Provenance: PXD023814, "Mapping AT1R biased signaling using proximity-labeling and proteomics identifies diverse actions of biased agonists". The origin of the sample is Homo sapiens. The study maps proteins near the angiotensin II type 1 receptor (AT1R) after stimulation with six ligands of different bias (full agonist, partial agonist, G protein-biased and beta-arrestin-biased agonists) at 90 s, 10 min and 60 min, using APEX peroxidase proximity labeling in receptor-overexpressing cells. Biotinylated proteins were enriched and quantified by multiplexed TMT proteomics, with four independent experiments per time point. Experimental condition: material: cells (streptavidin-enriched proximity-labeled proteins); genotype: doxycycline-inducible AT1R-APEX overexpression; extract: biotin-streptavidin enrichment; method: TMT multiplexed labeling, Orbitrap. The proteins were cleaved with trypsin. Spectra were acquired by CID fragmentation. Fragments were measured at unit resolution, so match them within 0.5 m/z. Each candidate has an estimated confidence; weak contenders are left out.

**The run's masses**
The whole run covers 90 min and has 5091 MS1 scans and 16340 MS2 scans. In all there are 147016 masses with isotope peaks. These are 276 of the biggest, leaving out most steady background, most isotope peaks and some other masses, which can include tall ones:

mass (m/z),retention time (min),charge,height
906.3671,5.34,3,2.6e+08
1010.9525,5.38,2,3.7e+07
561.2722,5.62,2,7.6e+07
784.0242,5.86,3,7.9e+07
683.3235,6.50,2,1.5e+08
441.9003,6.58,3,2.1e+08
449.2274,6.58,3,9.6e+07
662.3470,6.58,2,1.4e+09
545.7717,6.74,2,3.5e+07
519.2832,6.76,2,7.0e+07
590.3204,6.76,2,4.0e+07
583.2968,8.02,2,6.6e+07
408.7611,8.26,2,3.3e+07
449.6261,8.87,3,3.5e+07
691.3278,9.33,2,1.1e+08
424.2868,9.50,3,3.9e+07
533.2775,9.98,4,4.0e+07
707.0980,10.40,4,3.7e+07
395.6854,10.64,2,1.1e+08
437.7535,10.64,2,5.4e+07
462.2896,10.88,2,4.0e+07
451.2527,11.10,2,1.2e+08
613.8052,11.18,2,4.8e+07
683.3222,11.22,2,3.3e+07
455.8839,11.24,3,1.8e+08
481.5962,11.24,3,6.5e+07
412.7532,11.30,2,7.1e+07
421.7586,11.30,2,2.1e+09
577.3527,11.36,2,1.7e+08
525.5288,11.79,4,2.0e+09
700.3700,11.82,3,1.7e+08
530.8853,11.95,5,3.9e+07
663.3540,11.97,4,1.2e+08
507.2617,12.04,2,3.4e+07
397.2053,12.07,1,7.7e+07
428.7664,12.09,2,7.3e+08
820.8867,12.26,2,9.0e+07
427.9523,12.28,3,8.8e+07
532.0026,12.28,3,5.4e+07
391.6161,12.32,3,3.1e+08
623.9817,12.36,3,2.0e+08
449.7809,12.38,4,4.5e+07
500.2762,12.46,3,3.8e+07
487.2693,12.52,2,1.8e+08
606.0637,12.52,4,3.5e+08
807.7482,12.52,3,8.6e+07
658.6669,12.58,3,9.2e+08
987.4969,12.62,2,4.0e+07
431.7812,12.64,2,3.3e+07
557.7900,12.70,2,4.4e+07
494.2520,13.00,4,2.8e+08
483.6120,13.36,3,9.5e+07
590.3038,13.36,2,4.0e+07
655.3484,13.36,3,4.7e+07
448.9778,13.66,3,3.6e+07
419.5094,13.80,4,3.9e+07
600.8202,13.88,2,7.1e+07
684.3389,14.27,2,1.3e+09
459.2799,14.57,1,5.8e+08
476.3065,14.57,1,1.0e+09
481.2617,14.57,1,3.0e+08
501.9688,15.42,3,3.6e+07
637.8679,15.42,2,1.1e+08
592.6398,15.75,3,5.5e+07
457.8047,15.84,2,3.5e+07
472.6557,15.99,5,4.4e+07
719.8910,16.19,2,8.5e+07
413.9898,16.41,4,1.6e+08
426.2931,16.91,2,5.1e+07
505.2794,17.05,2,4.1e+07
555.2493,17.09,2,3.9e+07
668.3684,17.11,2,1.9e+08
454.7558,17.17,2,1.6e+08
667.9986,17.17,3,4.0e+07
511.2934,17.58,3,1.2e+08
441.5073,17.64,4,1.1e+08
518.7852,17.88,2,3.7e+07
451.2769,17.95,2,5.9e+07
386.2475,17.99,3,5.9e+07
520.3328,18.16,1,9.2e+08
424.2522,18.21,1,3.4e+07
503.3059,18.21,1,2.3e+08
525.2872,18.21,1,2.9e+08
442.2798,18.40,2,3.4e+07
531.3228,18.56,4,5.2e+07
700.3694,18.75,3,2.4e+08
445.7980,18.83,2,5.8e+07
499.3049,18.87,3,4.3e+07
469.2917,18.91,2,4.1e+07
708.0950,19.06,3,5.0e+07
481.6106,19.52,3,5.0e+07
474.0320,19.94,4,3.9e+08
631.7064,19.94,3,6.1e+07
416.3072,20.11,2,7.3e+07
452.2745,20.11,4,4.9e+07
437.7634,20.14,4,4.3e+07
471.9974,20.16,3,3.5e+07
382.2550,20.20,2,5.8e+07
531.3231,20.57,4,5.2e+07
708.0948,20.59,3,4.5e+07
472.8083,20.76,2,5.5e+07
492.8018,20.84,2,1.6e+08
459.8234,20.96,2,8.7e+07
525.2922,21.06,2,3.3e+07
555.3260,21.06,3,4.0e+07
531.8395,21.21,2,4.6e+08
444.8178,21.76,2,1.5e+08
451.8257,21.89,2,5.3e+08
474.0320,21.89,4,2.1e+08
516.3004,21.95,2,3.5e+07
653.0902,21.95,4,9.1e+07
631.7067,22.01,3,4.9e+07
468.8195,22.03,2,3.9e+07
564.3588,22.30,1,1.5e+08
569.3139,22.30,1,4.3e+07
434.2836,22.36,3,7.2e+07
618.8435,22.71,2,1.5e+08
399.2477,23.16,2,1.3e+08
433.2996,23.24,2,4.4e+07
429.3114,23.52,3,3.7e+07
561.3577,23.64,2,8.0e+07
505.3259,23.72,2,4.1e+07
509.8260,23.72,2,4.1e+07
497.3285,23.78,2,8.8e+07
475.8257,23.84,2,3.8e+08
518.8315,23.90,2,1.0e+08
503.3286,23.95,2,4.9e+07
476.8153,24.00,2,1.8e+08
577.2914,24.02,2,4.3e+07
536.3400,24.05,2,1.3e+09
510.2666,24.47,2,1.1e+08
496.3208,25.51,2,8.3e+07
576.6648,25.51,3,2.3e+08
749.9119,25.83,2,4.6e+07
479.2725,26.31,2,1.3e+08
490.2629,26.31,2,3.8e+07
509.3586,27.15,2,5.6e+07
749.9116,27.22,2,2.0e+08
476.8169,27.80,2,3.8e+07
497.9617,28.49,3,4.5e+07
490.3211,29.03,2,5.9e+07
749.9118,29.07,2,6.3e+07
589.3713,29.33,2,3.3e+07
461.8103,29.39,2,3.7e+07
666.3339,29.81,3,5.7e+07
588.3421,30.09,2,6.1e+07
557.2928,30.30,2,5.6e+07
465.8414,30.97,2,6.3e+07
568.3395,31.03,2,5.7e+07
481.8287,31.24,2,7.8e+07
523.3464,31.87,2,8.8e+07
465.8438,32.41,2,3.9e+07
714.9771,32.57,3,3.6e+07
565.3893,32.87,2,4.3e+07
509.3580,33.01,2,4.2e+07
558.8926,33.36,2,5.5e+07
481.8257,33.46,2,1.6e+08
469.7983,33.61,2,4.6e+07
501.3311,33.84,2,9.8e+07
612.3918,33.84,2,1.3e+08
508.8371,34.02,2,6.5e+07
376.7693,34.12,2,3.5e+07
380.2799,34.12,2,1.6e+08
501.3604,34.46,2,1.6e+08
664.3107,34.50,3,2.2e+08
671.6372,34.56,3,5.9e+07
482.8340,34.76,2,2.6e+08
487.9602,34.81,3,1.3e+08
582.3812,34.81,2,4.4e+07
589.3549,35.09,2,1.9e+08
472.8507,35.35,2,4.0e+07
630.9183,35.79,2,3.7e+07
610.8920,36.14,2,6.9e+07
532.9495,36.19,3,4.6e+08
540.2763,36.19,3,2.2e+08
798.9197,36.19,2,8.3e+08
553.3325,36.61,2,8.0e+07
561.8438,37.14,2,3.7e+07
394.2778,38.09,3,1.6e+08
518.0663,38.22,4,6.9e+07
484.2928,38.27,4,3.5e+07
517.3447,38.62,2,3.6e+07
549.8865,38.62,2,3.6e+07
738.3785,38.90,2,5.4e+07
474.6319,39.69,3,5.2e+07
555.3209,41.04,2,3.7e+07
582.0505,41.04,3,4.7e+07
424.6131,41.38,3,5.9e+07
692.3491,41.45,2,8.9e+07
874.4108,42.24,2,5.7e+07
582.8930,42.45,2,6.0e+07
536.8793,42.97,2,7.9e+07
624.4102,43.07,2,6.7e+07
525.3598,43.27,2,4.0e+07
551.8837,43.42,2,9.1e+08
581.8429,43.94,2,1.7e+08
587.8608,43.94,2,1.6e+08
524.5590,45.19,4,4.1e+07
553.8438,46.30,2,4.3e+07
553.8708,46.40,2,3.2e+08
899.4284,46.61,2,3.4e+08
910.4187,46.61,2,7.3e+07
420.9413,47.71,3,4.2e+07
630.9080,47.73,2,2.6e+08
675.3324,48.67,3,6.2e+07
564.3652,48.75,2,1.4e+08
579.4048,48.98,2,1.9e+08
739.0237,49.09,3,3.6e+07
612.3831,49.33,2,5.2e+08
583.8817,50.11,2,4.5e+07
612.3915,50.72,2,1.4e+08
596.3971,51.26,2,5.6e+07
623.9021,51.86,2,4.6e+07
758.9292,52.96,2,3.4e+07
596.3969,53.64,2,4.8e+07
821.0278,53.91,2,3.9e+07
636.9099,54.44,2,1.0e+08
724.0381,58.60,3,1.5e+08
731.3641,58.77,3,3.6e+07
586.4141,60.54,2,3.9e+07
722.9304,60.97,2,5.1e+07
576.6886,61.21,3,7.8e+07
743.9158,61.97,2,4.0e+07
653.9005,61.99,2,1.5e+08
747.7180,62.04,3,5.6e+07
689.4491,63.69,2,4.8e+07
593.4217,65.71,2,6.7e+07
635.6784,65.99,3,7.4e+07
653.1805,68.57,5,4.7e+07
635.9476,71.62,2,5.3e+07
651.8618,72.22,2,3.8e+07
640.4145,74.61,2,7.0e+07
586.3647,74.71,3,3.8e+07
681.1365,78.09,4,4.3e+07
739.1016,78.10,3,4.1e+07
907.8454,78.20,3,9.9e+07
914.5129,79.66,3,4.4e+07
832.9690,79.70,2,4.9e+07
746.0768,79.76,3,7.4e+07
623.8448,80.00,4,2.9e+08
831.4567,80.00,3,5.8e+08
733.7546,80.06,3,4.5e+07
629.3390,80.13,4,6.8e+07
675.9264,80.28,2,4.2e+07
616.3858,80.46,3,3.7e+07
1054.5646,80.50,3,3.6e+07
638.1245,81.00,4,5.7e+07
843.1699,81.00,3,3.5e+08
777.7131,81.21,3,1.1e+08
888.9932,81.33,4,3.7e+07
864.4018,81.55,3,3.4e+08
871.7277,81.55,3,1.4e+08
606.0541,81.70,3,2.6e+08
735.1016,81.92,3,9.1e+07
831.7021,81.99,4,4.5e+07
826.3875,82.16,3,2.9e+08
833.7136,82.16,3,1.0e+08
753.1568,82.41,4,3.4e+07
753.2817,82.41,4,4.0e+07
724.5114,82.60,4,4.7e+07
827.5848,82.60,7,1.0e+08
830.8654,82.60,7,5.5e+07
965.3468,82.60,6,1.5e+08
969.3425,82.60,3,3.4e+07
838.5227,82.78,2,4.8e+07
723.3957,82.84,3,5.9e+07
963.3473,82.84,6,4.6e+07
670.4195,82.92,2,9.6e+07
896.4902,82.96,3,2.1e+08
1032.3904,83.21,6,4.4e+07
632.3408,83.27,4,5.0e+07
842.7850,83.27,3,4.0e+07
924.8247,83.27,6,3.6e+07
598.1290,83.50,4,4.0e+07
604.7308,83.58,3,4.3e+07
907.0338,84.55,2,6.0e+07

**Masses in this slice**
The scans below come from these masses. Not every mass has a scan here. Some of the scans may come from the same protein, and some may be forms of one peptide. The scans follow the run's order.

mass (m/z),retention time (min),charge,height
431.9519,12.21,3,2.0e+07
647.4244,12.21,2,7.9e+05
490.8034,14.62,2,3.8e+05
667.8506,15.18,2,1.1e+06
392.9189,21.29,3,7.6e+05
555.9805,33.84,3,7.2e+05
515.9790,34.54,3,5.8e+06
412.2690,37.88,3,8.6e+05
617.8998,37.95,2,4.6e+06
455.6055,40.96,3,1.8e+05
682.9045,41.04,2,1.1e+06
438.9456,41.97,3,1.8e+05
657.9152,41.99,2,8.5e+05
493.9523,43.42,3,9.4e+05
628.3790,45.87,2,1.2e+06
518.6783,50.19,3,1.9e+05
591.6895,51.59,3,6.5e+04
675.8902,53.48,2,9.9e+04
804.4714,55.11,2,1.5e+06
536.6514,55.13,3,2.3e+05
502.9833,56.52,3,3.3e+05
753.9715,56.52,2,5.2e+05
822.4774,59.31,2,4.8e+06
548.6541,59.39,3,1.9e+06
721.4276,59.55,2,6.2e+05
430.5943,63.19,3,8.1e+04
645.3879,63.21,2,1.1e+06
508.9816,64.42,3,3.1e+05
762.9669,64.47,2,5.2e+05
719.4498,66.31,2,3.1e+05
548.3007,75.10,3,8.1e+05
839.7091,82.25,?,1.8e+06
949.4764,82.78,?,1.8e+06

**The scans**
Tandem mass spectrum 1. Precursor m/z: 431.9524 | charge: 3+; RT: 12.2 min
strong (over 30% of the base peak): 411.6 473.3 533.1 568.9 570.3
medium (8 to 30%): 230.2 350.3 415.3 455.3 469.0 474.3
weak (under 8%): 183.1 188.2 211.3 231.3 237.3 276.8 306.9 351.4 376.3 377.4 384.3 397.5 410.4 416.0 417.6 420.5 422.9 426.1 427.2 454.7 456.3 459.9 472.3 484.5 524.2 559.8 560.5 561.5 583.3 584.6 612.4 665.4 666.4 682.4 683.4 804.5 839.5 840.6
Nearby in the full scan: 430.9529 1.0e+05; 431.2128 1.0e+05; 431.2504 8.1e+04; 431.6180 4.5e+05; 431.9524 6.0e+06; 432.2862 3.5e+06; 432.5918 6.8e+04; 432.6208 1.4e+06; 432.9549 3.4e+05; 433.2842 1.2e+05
Fragment annotation:
y1: 376.3
y2: 473.3
y2 2+: 237.3
y5 2+: 420.5
y7 2+: 484.5
b2: 384.3
b3: 455.3
b4 2+: 276.8
b5: 665.4
b6 2+: 411.6
b7 2+: 459.9
y3-NH3: 612.4
y1 isotope: 377.4
y2 isotope: 474.3
b5 isotope: 666.4
Top candidate: (+229.16)-PGAPLRPK(+229.16)
Match confidence: very strong, 99%

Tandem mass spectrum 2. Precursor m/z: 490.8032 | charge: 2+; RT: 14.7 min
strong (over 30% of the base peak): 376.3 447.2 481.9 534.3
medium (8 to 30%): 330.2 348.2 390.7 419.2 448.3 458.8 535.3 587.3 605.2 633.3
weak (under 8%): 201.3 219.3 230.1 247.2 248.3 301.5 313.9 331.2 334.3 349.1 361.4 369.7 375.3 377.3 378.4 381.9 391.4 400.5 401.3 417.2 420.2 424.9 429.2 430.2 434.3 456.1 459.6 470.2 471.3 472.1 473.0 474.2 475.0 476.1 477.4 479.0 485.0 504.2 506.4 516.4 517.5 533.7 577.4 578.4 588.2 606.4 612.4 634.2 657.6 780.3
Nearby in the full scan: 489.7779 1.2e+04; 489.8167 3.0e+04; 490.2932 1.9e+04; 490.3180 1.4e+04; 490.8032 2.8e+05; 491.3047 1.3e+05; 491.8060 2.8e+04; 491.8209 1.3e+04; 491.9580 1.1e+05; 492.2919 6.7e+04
Fragment annotation:
y1: 376.3
y4: 633.3
y5 2+: 390.7
y6 2+: 434.3
b3: 348.2
b6: 605.2
b3-H2O: 330.2
b6-H2O: 587.3
a4: 419.2
b4 or y2: 447.2
y3 or b5: 534.3
precursor-H2O 2+: 481.9
y1 isotope: 377.3
b6 isotope: 606.4
y4 isotope: 634.2
Top candidate: LSFVSAK(+229.16)
Match confidence: very strong, 99%

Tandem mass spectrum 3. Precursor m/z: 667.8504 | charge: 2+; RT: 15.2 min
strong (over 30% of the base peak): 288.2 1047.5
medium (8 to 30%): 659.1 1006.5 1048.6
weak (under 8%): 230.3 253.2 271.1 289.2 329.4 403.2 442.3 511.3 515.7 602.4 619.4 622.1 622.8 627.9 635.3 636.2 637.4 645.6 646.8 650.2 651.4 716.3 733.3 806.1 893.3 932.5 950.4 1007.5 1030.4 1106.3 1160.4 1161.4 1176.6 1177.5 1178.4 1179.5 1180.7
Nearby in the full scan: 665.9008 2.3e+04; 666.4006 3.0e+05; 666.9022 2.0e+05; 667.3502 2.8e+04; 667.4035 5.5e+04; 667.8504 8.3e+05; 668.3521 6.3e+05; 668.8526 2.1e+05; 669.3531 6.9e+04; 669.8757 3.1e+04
Fragment annotation:
y2: 288.2
y3: 403.2
y5: 619.4
y7: 893.3
y8: 1006.5
b1: 329.4
b2: 442.3
b3: 602.4
b6: 932.5
b7: 1047.5
y2-NH3: 271.1
precursor-H2O 2+: 659.1
y8 isotope: 1007.5
b7 isotope: 1048.6
Top candidate: (+229.16)-VLC(+57.02)NSEDIR
Match confidence: very strong, 99%

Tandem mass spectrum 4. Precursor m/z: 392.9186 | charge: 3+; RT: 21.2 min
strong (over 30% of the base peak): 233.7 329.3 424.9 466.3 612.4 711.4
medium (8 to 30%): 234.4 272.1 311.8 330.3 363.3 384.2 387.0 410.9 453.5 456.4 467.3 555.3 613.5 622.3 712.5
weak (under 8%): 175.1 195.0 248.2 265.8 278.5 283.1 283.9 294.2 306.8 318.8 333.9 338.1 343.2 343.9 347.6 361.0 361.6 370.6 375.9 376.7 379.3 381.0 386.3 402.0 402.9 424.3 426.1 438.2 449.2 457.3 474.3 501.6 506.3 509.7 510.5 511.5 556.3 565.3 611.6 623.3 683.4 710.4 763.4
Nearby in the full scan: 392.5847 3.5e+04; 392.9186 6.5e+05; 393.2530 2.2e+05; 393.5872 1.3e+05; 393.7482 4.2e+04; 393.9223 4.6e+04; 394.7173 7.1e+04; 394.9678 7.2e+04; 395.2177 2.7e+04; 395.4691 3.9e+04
Fragment annotation:
y1: 175.1
y2: 272.1
y3: 329.3
y4: 466.3
y4 2+: 233.7
y5: 565.3
y5 2+: 283.1
y6: 622.3
y6 2+: 311.8
b1: 343.2
b2: 456.4
b3: 555.3
b4: 612.4
b4 2+: 306.8
b5: 711.4
b6 2+: 424.9
b7 2+: 453.5
precursor-H2O 3+: 387.0
b2 isotope: 457.3
y4 isotope: 467.3
b3 isotope: 556.3
b4 isotope: 613.5
y6 isotope: 623.3
b5 isotope: 712.5
Top candidate: (+229.16)-LLVGVHGPR
Match confidence: very strong, 99%

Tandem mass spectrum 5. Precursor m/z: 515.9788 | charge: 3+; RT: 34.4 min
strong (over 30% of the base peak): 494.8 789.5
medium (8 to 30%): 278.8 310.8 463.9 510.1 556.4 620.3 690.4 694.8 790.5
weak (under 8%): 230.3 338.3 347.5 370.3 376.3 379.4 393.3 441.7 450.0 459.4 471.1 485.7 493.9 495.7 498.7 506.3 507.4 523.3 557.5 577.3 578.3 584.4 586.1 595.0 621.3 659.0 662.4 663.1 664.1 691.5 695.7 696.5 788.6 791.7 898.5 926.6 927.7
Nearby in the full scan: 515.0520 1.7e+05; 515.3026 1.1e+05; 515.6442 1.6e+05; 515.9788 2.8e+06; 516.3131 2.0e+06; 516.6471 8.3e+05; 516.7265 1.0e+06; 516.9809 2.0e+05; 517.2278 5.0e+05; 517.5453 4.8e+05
Fragment annotation:
y1: 376.3
y2: 523.3
y3: 620.3
y3 2+: 310.8
y4 2+: 379.4
b4: 690.4
b5: 789.5
b6: 926.6
b6 2+: 463.9
precursor-H2O 3+: 510.1
y3 isotope: 621.3
b4 isotope: 691.5
b5 isotope: 790.5
b6 isotope: 927.7
Top candidate: (+229.16)-YLAIVHPM(+15.99)K(+229.16)
Match confidence: very strong, 99%

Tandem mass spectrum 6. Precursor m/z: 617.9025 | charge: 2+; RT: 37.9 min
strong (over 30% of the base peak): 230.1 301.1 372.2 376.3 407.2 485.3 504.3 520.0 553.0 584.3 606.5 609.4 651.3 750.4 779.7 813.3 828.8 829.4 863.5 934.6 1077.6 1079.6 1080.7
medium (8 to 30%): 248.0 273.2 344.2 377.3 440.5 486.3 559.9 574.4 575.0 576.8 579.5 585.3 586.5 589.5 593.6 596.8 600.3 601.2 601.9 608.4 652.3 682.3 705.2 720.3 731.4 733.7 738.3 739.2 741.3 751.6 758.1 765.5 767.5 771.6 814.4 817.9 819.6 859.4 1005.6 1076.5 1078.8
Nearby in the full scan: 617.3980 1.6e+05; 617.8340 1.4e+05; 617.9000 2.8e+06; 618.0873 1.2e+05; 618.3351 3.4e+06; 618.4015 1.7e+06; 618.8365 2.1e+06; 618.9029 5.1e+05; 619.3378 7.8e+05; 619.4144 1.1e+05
Fragment annotation:
y1: 376.3
y2: 504.3
y3: 651.3
y4: 750.4
y5: 863.5
y6: 934.6
b1: 301.1
b2: 372.2
b3: 485.3
b4: 584.3
b5: 731.4
b6: 859.4
a1: 273.2
a2: 344.2
y1 isotope: 377.3
b4 isotope: 585.3
y3 isotope: 652.3
y4 isotope: 751.6
Top candidate: (+229.16)-AAIVFQK(+229.16)
Match confidence: very strong, 98%

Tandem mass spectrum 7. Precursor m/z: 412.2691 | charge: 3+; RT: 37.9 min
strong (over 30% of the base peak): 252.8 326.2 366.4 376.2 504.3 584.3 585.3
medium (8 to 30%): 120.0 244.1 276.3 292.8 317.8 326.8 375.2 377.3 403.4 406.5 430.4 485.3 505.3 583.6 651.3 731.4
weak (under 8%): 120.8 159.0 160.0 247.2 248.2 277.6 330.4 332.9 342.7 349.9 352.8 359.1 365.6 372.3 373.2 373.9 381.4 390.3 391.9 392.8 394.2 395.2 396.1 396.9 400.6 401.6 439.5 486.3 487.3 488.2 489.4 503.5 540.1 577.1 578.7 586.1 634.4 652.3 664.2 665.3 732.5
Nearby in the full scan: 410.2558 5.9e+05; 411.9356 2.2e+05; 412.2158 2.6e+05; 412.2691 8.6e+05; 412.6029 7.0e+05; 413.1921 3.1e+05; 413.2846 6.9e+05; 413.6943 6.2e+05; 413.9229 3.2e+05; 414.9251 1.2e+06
Same neutral mass as scan 6, in a different charge state and at about the same time. Recurring here: scan 6's b2, b3, b4, b5, y1, y2 and y3.
Fragment annotation:
y1: 376.2
y2: 504.3
y2 2+: 252.8
y3: 651.3
y3 2+: 326.2
b2: 372.3
b3: 485.3
b4: 584.3
b4 2+: 292.8
b5: 731.4
b5 2+: 366.4
b6 2+: 430.4
y2-NH3: 487.3
precursor-H2O 3+: 406.5
F immonium: 120.0
y1 isotope: 377.3
y2-NH3 isotope: 488.2
y2 isotope: 505.3
b4 isotope: 585.3
y3 isotope: 652.3
b5 isotope: 732.5
Top candidate: (+229.16)-AAIVFQK(+229.16)
Match confidence: strong, 95%

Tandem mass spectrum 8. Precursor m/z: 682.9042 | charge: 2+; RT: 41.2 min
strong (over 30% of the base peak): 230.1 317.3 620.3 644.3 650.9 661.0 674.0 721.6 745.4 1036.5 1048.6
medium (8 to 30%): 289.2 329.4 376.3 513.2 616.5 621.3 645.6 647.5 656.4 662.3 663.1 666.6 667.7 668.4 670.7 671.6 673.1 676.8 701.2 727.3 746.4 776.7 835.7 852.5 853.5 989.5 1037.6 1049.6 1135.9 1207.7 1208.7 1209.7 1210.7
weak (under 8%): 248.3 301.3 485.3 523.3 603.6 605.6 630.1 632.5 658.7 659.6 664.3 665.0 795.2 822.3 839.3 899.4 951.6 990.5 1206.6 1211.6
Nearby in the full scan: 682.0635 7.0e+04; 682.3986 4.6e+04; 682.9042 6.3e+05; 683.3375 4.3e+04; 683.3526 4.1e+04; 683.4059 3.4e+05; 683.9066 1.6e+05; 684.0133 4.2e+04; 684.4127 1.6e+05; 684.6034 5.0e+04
Fragment annotation:
y1: 376.3
y2: 523.3
y3: 620.3
y4: 721.6
y5: 852.5
y6: 951.6
y7: 1048.6
b1: 317.3
b3: 513.2
b4: 644.3
b5: 745.4
b7: 989.5
b5-H2O: 727.3
a1: 289.2
a3: 485.3
precursor-H2O 2+: 674.0
y3 isotope: 621.3
b5 isotope: 746.4
y5 isotope: 853.5
b7 isotope: 990.5
y7 isotope: 1049.6
Top candidate: (+229.16)-SPVMTPFK(+229.16)
Match confidence: very strong, 99%

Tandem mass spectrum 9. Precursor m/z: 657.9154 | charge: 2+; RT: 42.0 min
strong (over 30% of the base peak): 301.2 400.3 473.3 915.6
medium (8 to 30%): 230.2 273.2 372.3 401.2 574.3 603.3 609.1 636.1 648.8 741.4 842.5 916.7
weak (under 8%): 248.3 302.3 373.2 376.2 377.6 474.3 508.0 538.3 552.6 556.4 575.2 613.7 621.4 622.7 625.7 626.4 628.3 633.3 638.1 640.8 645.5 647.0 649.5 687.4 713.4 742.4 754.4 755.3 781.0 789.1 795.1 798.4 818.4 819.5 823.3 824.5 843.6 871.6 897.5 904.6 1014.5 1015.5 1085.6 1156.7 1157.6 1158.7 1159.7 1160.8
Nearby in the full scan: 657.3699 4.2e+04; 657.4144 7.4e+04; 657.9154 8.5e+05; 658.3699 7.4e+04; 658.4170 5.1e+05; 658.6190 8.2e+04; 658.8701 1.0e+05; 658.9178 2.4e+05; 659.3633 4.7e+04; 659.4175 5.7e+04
Fragment annotation:
y1: 376.2
y2: 473.3
y3: 574.3
y4: 687.4
y5: 818.4
y6: 915.6
y7: 1014.5
b1: 301.2
b2: 400.3
b4: 628.3
b5: 741.4
b6: 842.5
y3-H2O: 556.4
y6-H2O: 897.5
a1: 273.2
a2: 372.3
a5: 713.4
precursor-H2O 2+: 648.8
b2 isotope: 401.2
y2 isotope: 474.3
y3 isotope: 575.2
b5 isotope: 742.4
b6 isotope: 843.6
y6 isotope: 916.7
y7 isotope: 1015.5
Top candidate: (+229.16)-AVPMLTPK(+229.16)
Match confidence: very strong, 99%

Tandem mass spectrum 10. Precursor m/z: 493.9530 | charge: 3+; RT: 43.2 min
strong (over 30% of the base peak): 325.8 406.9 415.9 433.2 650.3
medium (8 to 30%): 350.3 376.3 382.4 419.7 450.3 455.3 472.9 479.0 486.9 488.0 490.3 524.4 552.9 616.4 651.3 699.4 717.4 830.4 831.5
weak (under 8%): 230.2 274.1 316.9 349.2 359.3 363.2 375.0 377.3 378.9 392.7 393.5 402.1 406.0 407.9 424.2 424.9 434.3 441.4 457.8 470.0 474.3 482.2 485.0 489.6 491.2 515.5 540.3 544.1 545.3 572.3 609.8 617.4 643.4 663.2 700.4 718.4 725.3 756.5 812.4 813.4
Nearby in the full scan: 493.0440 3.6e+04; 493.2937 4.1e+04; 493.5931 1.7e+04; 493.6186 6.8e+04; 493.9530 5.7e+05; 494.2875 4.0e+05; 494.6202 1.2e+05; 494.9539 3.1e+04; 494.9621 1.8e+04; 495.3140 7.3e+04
Fragment annotation:
y1: 376.3
y3: 490.3
y4: 650.3
y4 2+: 325.8
y5 2+: 382.4
b4: 616.4
b5: 717.4
b6: 830.4
b6 2+: 415.9
b8 2+: 524.4
b9 2+: 552.9
b5-H2O: 699.4
b5-H2O 2+: 350.3
b6-H2O 2+: 406.9
b7-H2O 2+: 486.9
y2 or y6 2+: 433.2
y1 isotope: 377.3
y3 isotope: 491.2
b4 isotope: 617.4
y4 isotope: 651.3
b5-H2O isotope: 700.4
b5 isotope: 718.4
b6 isotope: 831.5
Top candidate: (+229.16)-MALATLC(+57.02)GGK(+229.16)
Match confidence: very strong, 99%

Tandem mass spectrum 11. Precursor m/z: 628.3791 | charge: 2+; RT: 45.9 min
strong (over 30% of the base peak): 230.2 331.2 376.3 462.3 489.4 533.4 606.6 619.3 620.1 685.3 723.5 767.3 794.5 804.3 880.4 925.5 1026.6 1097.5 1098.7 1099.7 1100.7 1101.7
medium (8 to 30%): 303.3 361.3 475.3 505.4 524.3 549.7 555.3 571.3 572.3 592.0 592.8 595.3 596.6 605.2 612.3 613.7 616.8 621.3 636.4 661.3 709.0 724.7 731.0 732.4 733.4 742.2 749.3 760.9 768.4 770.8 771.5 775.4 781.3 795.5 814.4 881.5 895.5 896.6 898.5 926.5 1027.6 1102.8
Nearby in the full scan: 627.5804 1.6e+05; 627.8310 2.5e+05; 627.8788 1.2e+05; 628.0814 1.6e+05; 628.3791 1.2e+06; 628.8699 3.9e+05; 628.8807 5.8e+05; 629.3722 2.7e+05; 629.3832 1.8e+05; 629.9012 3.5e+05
Fragment annotation:
y1: 376.3
y2: 489.4
y3: 636.4
y4: 723.5
y5: 794.5
y6: 925.5
b1: 331.2
b2: 462.3
b3: 533.4
b5: 767.3
b6: 880.4
b5-H2O: 749.3
a3: 505.4
precursor-H2O 2+: 619.3
y4 isotope: 724.7
b5 isotope: 768.4
y5 isotope: 795.5
b6 isotope: 881.5
y6 isotope: 926.5
Top candidate: (+229.16)-TMASFLK(+229.16)
Match confidence: very strong, 99%

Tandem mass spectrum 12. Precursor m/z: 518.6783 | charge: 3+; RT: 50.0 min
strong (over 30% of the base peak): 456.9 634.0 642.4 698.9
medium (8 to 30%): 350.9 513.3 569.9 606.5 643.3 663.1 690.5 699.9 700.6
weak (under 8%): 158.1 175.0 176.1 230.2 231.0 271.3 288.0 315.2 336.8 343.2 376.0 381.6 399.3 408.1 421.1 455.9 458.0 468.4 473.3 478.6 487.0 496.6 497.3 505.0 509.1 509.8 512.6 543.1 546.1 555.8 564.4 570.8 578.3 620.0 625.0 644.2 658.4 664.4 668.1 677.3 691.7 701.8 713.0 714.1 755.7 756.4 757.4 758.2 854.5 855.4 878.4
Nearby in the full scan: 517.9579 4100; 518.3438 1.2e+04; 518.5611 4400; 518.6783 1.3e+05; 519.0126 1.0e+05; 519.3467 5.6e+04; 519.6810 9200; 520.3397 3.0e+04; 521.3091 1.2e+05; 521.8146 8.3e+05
Fragment annotation:
y1: 175.0
y5: 642.4
y7: 854.5
y8 2+: 606.5
b1: 343.2
b2: 700.6
b2 2+: 350.9
b4 2+: 456.9
b5 2+: 513.3
b6 2+: 569.9
b7 2+: 634.0
b8 2+: 690.5
precursor-H2O 3+: 512.6
y5 isotope: 643.3
b2 isotope: 701.8
y7 isotope: 855.4
Top candidate: (+229.16)-IK(+229.16)PDLIQLR
Match confidence: very strong, 99%

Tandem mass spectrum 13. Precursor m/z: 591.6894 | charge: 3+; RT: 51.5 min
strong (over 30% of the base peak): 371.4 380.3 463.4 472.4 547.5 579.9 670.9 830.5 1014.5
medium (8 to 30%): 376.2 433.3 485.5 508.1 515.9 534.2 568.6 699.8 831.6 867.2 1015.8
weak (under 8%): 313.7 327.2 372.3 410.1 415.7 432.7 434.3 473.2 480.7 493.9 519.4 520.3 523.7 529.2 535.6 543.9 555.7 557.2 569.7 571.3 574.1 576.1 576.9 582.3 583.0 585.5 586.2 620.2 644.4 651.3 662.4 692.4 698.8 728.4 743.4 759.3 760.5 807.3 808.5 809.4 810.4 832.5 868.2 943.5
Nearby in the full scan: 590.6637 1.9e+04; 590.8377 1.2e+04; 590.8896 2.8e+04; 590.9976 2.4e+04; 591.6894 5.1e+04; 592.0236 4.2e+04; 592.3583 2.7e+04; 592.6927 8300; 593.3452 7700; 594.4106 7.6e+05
Fragment annotation:
y1: 376.2
y2: 433.3
y3: 534.2
y4: 662.4
y5: 759.3
y5 2+: 380.3
y7: 943.5
y7 2+: 472.4
y8 2+: 515.9
b5: 743.4
b6: 830.5
b8: 1014.5
b8 2+: 508.1
b11 2+: 670.9
b12 2+: 699.8
y4-H2O: 644.4
y7-H2O 2+: 463.4
b9-H2O 2+: 547.5
y2 isotope: 434.3
b6 isotope: 831.6
Top candidate: (+229.16)-LSLSLSPSPQTGK(+229.16)
Match confidence: very strong, 99%

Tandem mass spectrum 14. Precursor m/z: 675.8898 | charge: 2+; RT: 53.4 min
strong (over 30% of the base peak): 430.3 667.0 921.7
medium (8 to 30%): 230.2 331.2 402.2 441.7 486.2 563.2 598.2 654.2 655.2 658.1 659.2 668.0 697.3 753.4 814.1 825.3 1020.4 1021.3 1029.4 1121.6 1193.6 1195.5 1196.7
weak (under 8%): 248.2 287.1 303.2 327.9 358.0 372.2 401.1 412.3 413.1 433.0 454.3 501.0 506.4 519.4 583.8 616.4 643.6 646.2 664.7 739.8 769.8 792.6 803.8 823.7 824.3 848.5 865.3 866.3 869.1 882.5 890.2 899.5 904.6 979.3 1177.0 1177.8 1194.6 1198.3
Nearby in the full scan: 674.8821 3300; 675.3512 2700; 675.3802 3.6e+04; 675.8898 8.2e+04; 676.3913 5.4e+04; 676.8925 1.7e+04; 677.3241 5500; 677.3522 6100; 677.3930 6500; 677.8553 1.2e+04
Fragment annotation:
y5: 654.2
y6: 753.4
y7: 824.3
y9: 1020.4
b1: 331.2
b2: 430.3
b4: 598.2
b5: 697.3
b6: 825.3
b8: 1029.4
b2-H2O: 412.3
b7-NH3: 865.3
a2: 402.2
precursor-H2O 2+: 667.0
y9 isotope: 1021.3
Top candidate: (+229.16)-TVPAVQGFFR
Match confidence: very strong, 99%

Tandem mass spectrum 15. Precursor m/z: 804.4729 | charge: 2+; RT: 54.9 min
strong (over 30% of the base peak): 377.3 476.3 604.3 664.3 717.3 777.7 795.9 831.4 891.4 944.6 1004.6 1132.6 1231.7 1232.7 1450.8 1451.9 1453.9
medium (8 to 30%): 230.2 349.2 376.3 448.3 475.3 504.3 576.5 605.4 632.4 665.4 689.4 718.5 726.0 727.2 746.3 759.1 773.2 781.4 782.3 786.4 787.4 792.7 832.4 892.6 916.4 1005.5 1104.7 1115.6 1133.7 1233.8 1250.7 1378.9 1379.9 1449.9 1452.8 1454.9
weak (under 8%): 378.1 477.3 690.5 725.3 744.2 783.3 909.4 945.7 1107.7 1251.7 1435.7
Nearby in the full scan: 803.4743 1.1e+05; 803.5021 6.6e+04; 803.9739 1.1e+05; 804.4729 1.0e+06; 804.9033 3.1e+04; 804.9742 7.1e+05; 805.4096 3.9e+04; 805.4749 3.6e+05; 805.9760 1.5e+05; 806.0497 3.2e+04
Fragment annotation:
y1: 376.3
y2: 504.3
y3: 664.3
y5: 891.4
y6: 1004.6
y7: 1132.6
y8: 1231.7
b1: 377.3
b2: 476.3
b3: 604.3
b4: 717.3
b5: 831.4
b6: 944.6
b7: 1104.7
y7-NH3: 1115.6
a1: 349.2
a2: 448.3
a3: 576.5
b1 isotope: 378.1
b2 isotope: 477.3
b3 isotope: 605.4
y3 isotope: 665.4
b4 isotope: 718.5
b5 isotope: 832.4
y5 isotope: 892.6
b6 isotope: 945.7
y6 isotope: 1005.5
y7 isotope: 1133.7
Top candidate: (+229.16)-FVQLNIC(+57.02)QK(+229.16)
Match confidence: very strong, 99%

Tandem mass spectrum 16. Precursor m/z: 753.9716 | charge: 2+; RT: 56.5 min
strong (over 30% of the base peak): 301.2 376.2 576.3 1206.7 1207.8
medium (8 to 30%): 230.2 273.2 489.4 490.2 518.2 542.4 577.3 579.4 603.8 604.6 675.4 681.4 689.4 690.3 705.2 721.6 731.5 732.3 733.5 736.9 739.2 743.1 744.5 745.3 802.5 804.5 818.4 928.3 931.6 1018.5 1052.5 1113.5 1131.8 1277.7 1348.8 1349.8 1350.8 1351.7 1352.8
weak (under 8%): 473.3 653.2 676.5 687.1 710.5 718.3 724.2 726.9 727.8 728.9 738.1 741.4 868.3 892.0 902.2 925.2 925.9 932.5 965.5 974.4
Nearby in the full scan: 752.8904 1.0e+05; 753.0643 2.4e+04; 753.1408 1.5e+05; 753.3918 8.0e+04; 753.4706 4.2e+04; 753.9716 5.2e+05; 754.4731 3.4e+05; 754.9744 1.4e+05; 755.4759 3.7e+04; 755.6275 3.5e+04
Fragment annotation:
y1: 376.2
y2: 489.4
y3: 576.3
y4: 689.4
y5: 802.5
y6: 965.5
y9: 1206.7
y9 2+: 603.8
b1: 301.2
b4: 542.4
b6: 818.4
b7: 931.6
b8: 1018.5
b9: 1131.8
b9-H2O: 1113.5
a1: 273.2
y3 isotope: 577.3
y4 isotope: 690.3
b7 isotope: 932.5
y9 isotope: 1207.8
Top candidate: (+229.16)-APGSYLISIK(+229.16)
Match confidence: very strong, 99%

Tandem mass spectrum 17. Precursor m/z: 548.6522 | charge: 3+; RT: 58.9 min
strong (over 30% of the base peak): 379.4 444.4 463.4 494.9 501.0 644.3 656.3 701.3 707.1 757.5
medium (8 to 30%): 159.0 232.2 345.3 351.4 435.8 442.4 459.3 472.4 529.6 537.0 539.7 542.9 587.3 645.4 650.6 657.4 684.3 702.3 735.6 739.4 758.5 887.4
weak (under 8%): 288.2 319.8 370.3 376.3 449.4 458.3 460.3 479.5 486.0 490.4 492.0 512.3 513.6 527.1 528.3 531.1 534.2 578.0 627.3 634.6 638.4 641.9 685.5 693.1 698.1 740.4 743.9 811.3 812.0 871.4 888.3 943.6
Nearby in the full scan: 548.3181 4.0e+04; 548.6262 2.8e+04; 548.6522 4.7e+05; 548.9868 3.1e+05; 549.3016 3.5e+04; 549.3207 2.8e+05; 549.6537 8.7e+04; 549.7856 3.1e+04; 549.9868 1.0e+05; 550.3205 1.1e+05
Fragment annotation:
y2: 232.2
y3: 345.3
y4: 459.3
y5: 587.3
y6: 644.3
y7: 701.3
y7 2+: 351.4
y8: 887.4
y8 2+: 444.4
y9 2+: 494.9
b2: 442.4
b4: 656.3
b5: 757.5
b5 2+: 379.4
b6: 943.6
b6 2+: 472.4
b7 2+: 501.0
b8 2+: 529.6
b10 2+: 650.6
b11 2+: 707.1
b12 2+: 735.6
y7-NH3: 684.3
b4-H2O: 638.4
b5-H2O: 739.4
b6-H2O 2+: 463.4
W immonium: 159.0
y4 isotope: 460.3
y6 isotope: 645.4
b4 isotope: 657.4
y7-NH3 isotope: 685.5
y7 isotope: 702.3
b5-H2O isotope: 740.4
b5 isotope: 758.5
y8 isotope: 888.3
Top candidate: (+229.16)-IVTITWGGQNIGR
Match confidence: very strong, 99%

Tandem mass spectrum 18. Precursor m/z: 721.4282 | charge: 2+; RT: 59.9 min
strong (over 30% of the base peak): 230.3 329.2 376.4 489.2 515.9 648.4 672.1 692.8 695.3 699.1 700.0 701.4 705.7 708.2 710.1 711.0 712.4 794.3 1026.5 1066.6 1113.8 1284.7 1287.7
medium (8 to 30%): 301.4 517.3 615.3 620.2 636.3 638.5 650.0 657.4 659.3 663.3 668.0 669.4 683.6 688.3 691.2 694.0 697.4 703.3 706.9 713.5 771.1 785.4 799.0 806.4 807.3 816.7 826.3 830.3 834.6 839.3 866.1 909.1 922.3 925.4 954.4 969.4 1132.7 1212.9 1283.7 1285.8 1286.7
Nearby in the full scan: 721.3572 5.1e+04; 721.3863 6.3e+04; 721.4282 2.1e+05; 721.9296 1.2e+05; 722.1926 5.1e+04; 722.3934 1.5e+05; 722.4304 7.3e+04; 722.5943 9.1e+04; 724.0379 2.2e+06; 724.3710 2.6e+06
Relative to scan 11, this peptide measures about 186.10 Da heavier. Shared peaks include that scan's y1, y3, y5 and y6. Shifted by that mass: scan 11's b1 to 517.3 (b3 here), b2 to 648.4 (b4 here), b6 to 1066.6 (b8 here).
Fragment annotation:
y1: 376.4
y3: 636.3
y5: 794.3
y6: 925.4
y7: 1026.5
y8: 1113.8
b1: 329.2
b3: 517.3
b4: 648.4
b6: 806.4
b8: 1066.6
b5-H2O: 701.4
a1: 301.4
y2 or a3: 489.2
precursor-H2O 2+: 712.4
Top candidate: (+229.16)-VSTMASFLK(+229.16)
Match confidence: very strong, 99%

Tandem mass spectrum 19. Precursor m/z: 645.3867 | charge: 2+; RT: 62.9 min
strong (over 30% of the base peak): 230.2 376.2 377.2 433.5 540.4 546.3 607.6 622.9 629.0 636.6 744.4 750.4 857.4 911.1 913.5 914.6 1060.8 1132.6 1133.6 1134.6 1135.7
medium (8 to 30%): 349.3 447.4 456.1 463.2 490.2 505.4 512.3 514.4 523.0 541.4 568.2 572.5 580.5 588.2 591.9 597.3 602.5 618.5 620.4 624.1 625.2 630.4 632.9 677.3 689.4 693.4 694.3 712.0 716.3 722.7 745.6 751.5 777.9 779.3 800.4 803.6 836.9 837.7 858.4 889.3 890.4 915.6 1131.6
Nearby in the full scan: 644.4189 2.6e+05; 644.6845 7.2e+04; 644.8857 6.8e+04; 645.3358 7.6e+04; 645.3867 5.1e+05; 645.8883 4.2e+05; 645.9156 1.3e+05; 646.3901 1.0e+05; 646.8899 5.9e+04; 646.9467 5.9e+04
Fragment annotation:
y1: 376.2
y3: 546.3
y4: 693.4
y5: 750.4
y6: 913.5
b1: 377.2
b2: 540.4
b3: 597.3
b4: 744.4
b5: 857.4
a1: 349.3
a2: 512.3
a4: 716.3
precursor-H2O 2+: 636.6
b2 isotope: 541.4
y4 isotope: 694.3
b4 isotope: 745.6
y5 isotope: 751.5
b5 isotope: 858.4
Top candidate: (+229.16)-FYGFLGK(+229.16)
Match confidence: very strong, 99%

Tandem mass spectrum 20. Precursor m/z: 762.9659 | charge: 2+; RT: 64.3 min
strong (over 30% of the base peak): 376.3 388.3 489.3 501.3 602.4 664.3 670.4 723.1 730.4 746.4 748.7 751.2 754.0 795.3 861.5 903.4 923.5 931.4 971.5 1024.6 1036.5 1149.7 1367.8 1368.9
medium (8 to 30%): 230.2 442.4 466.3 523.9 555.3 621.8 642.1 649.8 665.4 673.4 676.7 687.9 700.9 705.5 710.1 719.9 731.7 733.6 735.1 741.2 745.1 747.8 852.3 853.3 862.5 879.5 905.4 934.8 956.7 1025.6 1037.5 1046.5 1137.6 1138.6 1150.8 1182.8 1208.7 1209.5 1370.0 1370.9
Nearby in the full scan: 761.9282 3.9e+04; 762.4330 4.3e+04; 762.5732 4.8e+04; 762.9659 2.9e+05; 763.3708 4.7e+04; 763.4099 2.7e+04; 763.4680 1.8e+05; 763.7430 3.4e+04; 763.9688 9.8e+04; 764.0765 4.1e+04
Fragment annotation:
y1: 376.3
y2: 489.3
y3: 602.4
y4: 673.4
y5: 730.4
y6: 861.5
y7: 1024.6
y8: 1137.6
y9: 1208.7
b2: 388.3
b3: 501.3
b4: 664.3
b5: 795.3
b6: 852.3
b7: 923.5
b8: 1036.5
b9: 1149.7
b7-H2O: 905.4
precursor-H2O 2+: 754.0
b4 isotope: 665.4
y6 isotope: 862.5
y7 isotope: 1025.6
b8 isotope: 1037.5
b9 isotope: 1150.8
y9 isotope: 1209.5
Top candidate: (+229.16)-SALYMGALIK(+229.16)
Match confidence: very strong, 99%

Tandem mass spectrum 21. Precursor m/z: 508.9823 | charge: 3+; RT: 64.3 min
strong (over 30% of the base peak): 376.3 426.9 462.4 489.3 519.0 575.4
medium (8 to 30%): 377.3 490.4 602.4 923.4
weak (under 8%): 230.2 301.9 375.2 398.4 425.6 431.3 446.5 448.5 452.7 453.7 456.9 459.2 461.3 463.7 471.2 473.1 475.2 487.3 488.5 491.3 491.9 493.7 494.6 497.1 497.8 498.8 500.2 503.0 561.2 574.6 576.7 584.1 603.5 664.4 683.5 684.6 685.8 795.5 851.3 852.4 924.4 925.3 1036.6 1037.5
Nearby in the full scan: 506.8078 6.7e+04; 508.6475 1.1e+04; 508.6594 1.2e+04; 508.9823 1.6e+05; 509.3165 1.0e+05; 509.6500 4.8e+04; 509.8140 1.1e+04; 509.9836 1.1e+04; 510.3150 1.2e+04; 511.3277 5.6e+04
The same neutral mass as scan 20, in a different charge state and at about the same time. Recurring here: scan 20's b4, b5, b6, b7, b8, y1, y2 and y3.
Fragment annotation:
y1: 376.3
y2: 489.3
y3: 602.4
y3 2+: 301.9
b4: 664.4
b5: 795.5
b6: 852.4
b6 2+: 426.9
b7: 923.4
b7 2+: 462.4
b8: 1036.6
b8 2+: 519.0
b9 2+: 575.4
precursor-H2O 3+: 503.0
y1 isotope: 377.3
y2 isotope: 490.4
y3 isotope: 603.5
b7 isotope: 924.4
b8 isotope: 1037.5
Top candidate: (+229.16)-SALYMGALIK(+229.16)
Match confidence: strong, 90%

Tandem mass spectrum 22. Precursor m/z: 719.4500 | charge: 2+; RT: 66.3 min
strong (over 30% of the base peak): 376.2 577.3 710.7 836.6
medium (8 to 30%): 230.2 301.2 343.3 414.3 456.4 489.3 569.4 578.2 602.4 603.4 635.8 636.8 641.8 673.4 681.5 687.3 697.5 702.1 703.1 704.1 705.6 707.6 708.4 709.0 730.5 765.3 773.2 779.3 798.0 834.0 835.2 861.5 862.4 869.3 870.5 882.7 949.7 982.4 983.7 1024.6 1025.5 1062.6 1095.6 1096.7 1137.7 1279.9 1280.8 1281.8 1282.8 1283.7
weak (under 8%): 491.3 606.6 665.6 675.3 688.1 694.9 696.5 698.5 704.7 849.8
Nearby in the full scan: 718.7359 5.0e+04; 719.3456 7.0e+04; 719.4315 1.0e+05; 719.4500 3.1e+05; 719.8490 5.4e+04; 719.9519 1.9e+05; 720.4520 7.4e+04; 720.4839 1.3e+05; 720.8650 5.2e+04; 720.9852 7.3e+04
Against scan 20, the neutral mass is about 87.03 Da lighter. Recurring here: that scan's y1, y2, y3, y4, y5, y6, y7 and y8. Shifted by that mass: that scan's b2 to 301.2 (b1 here), b3 to 414.3 (b2 here), b4 to 577.3 (b3 here), b5 to 708.4 (b4 here), b6 to 765.3 (b5 here).
Fragment annotation:
y1: 376.2
y2: 489.3
y3: 602.4
y4: 673.4
y5: 730.5
y6: 861.5
y7: 1024.6
y8: 1137.7
y8 2+: 569.4
b1: 301.2
b2: 414.3
b3: 577.3
b4: 708.4
b5: 765.3
b8: 1062.6
precursor-H2O 2+: 710.7
b3 isotope: 578.2
y3 isotope: 603.4
y6 isotope: 862.4
y7 isotope: 1025.5
Top candidate: (+229.16)-ALYMGALIK(+229.16)
Match confidence: very strong, 99%

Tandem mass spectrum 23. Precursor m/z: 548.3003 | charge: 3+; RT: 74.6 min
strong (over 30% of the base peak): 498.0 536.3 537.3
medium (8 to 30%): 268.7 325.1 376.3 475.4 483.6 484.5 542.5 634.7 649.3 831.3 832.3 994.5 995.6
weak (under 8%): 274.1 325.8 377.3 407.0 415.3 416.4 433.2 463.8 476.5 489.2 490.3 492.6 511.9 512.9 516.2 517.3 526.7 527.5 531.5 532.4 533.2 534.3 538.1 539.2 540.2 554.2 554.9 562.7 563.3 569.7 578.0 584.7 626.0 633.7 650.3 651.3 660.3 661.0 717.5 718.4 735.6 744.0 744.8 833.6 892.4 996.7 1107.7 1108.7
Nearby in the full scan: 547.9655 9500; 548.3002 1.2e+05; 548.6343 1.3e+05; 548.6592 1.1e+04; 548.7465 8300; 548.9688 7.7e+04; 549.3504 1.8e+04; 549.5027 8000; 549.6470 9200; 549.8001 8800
Fragment annotation:
y1: 376.3
y2: 536.3
y2 2+: 268.7
y3: 649.3
y3 2+: 325.1
b3: 660.3
b4: 717.5
b5: 831.3
b6: 994.5
b6 2+: 498.0
b7: 1107.7
b8 2+: 634.7
precursor-H2O 3+: 542.5
y1 isotope: 377.3
y2 isotope: 537.3
y3 isotope: 650.3
b5 isotope: 832.3
b6 isotope: 995.6
Top candidate: (+229.16)-WPFGNYLC(+57.02)K(+229.16)
Match confidence: very strong, 99%

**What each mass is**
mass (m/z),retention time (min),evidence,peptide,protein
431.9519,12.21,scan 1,(+229.16)-PGAPLRPK(+229.16),FLNA
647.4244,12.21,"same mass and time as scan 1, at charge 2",(+229.16)-PGAPLRPK(+229.16),FLNA
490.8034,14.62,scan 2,LSFVSAK(+229.16),NECTIN2
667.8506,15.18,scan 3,(+229.16)-VLC(+57.02)NSEDIR,FLNA
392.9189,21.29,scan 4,(+229.16)-LLVGVHGPR,FLNA
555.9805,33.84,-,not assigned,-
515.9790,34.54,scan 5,(+229.16)-YLAIVHPM(+15.99)K(+229.16),AGTR1
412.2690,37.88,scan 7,(+229.16)-AAIVFQK(+229.16),MYO10 (or a close relative)
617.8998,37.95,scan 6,(+229.16)-AAIVFQK(+229.16),MYO10 (or a close relative)
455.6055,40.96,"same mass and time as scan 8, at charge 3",(+229.16)-SPVMTPFK(+229.16),a variant or close relative of LIMCH1
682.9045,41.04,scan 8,(+229.16)-SPVMTPFK(+229.16),a variant or close relative of LIMCH1
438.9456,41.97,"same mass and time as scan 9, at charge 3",(+229.16)-AVPMLTPK(+229.16),LIMCH1
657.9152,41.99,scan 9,(+229.16)-AVPMLTPK(+229.16),LIMCH1
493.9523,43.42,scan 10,(+229.16)-MALATLC(+57.02)GGK(+229.16),DTNA
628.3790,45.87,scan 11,(+229.16)-TMASFLK(+229.16),DBNL
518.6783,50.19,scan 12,(+229.16)-IK(+229.16)PDLIQLR,PIK3R1 (or a close relative)
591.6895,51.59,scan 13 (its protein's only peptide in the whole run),(+229.16)-LSLSLSPSPQTGK(+229.16),SPAG5 (rests on one peptide)
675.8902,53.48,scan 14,(+229.16)-TVPAVQGFFR,MTOR
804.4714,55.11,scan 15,(+229.16)-FVQLNIC(+57.02)QK(+229.16),MYO10
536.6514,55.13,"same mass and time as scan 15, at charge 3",(+229.16)-FVQLNIC(+57.02)QK(+229.16),MYO10
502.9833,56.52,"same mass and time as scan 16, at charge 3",(+229.16)-APGSYLISIK(+229.16),FLNA
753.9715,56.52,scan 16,(+229.16)-APGSYLISIK(+229.16),FLNA
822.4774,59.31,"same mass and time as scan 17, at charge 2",(+229.16)-IVTITWGGQNIGR,FLNA
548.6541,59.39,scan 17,(+229.16)-IVTITWGGQNIGR,FLNA
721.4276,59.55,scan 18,(+229.16)-VSTMASFLK(+229.16),DBNL
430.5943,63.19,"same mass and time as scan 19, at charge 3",(+229.16)-FYGFLGK(+229.16),AGTR1
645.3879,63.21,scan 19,(+229.16)-FYGFLGK(+229.16),AGTR1
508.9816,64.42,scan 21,(+229.16)-SALYMGALIK(+229.16),ALDH1A2
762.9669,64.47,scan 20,(+229.16)-SALYMGALIK(+229.16),ALDH1A2
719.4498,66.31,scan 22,(+229.16)-ALYMGALIK(+229.16),ALDH1A2
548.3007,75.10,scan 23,(+229.16)-WPFGNYLC(+57.02)K(+229.16),AGTR1
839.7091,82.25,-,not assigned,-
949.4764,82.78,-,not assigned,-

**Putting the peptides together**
- Scans 1, 3, 4, 16 and 17: 5 peptides of Filamin-A (FLNA, P21333). These scans cover residues 271-278, 551-563, 647-655, 2491-2500 and 2590-2598 of its 2647 residues.
- Scans 5, 19 and 23: 3 peptides of Type-1 angiotensin II receptor (AGTR1, P30556). These scans cover residues 94-102, 127-135 and 301-307 of its 359 residues.
- Scans 6, 7 and 15: 2 peptides of Unconventional myosin-X (MYO10, Q9HD67). These scans cover residues 224-232 and 791-797 of its 2058 residues. 1 of the peptides could also come from a close relative.
- Scans 8 and 9: 2 peptides of LIM and calponin homology domains-containing protein 1 (LIMCH1, Q9UPQ0) or of its close relatives.
- Scans 11 and 18: 2 peptides of Drebrin-like protein (DBNL, Q9UJU6). These scans cover residues 101-109 of its 430 residues.
- Scans 20, 21 and 22: 2 peptides of Retinal dehydrogenase 2 (ALDH1A2, O94788). These scans cover residues 218-227 of its 518 residues.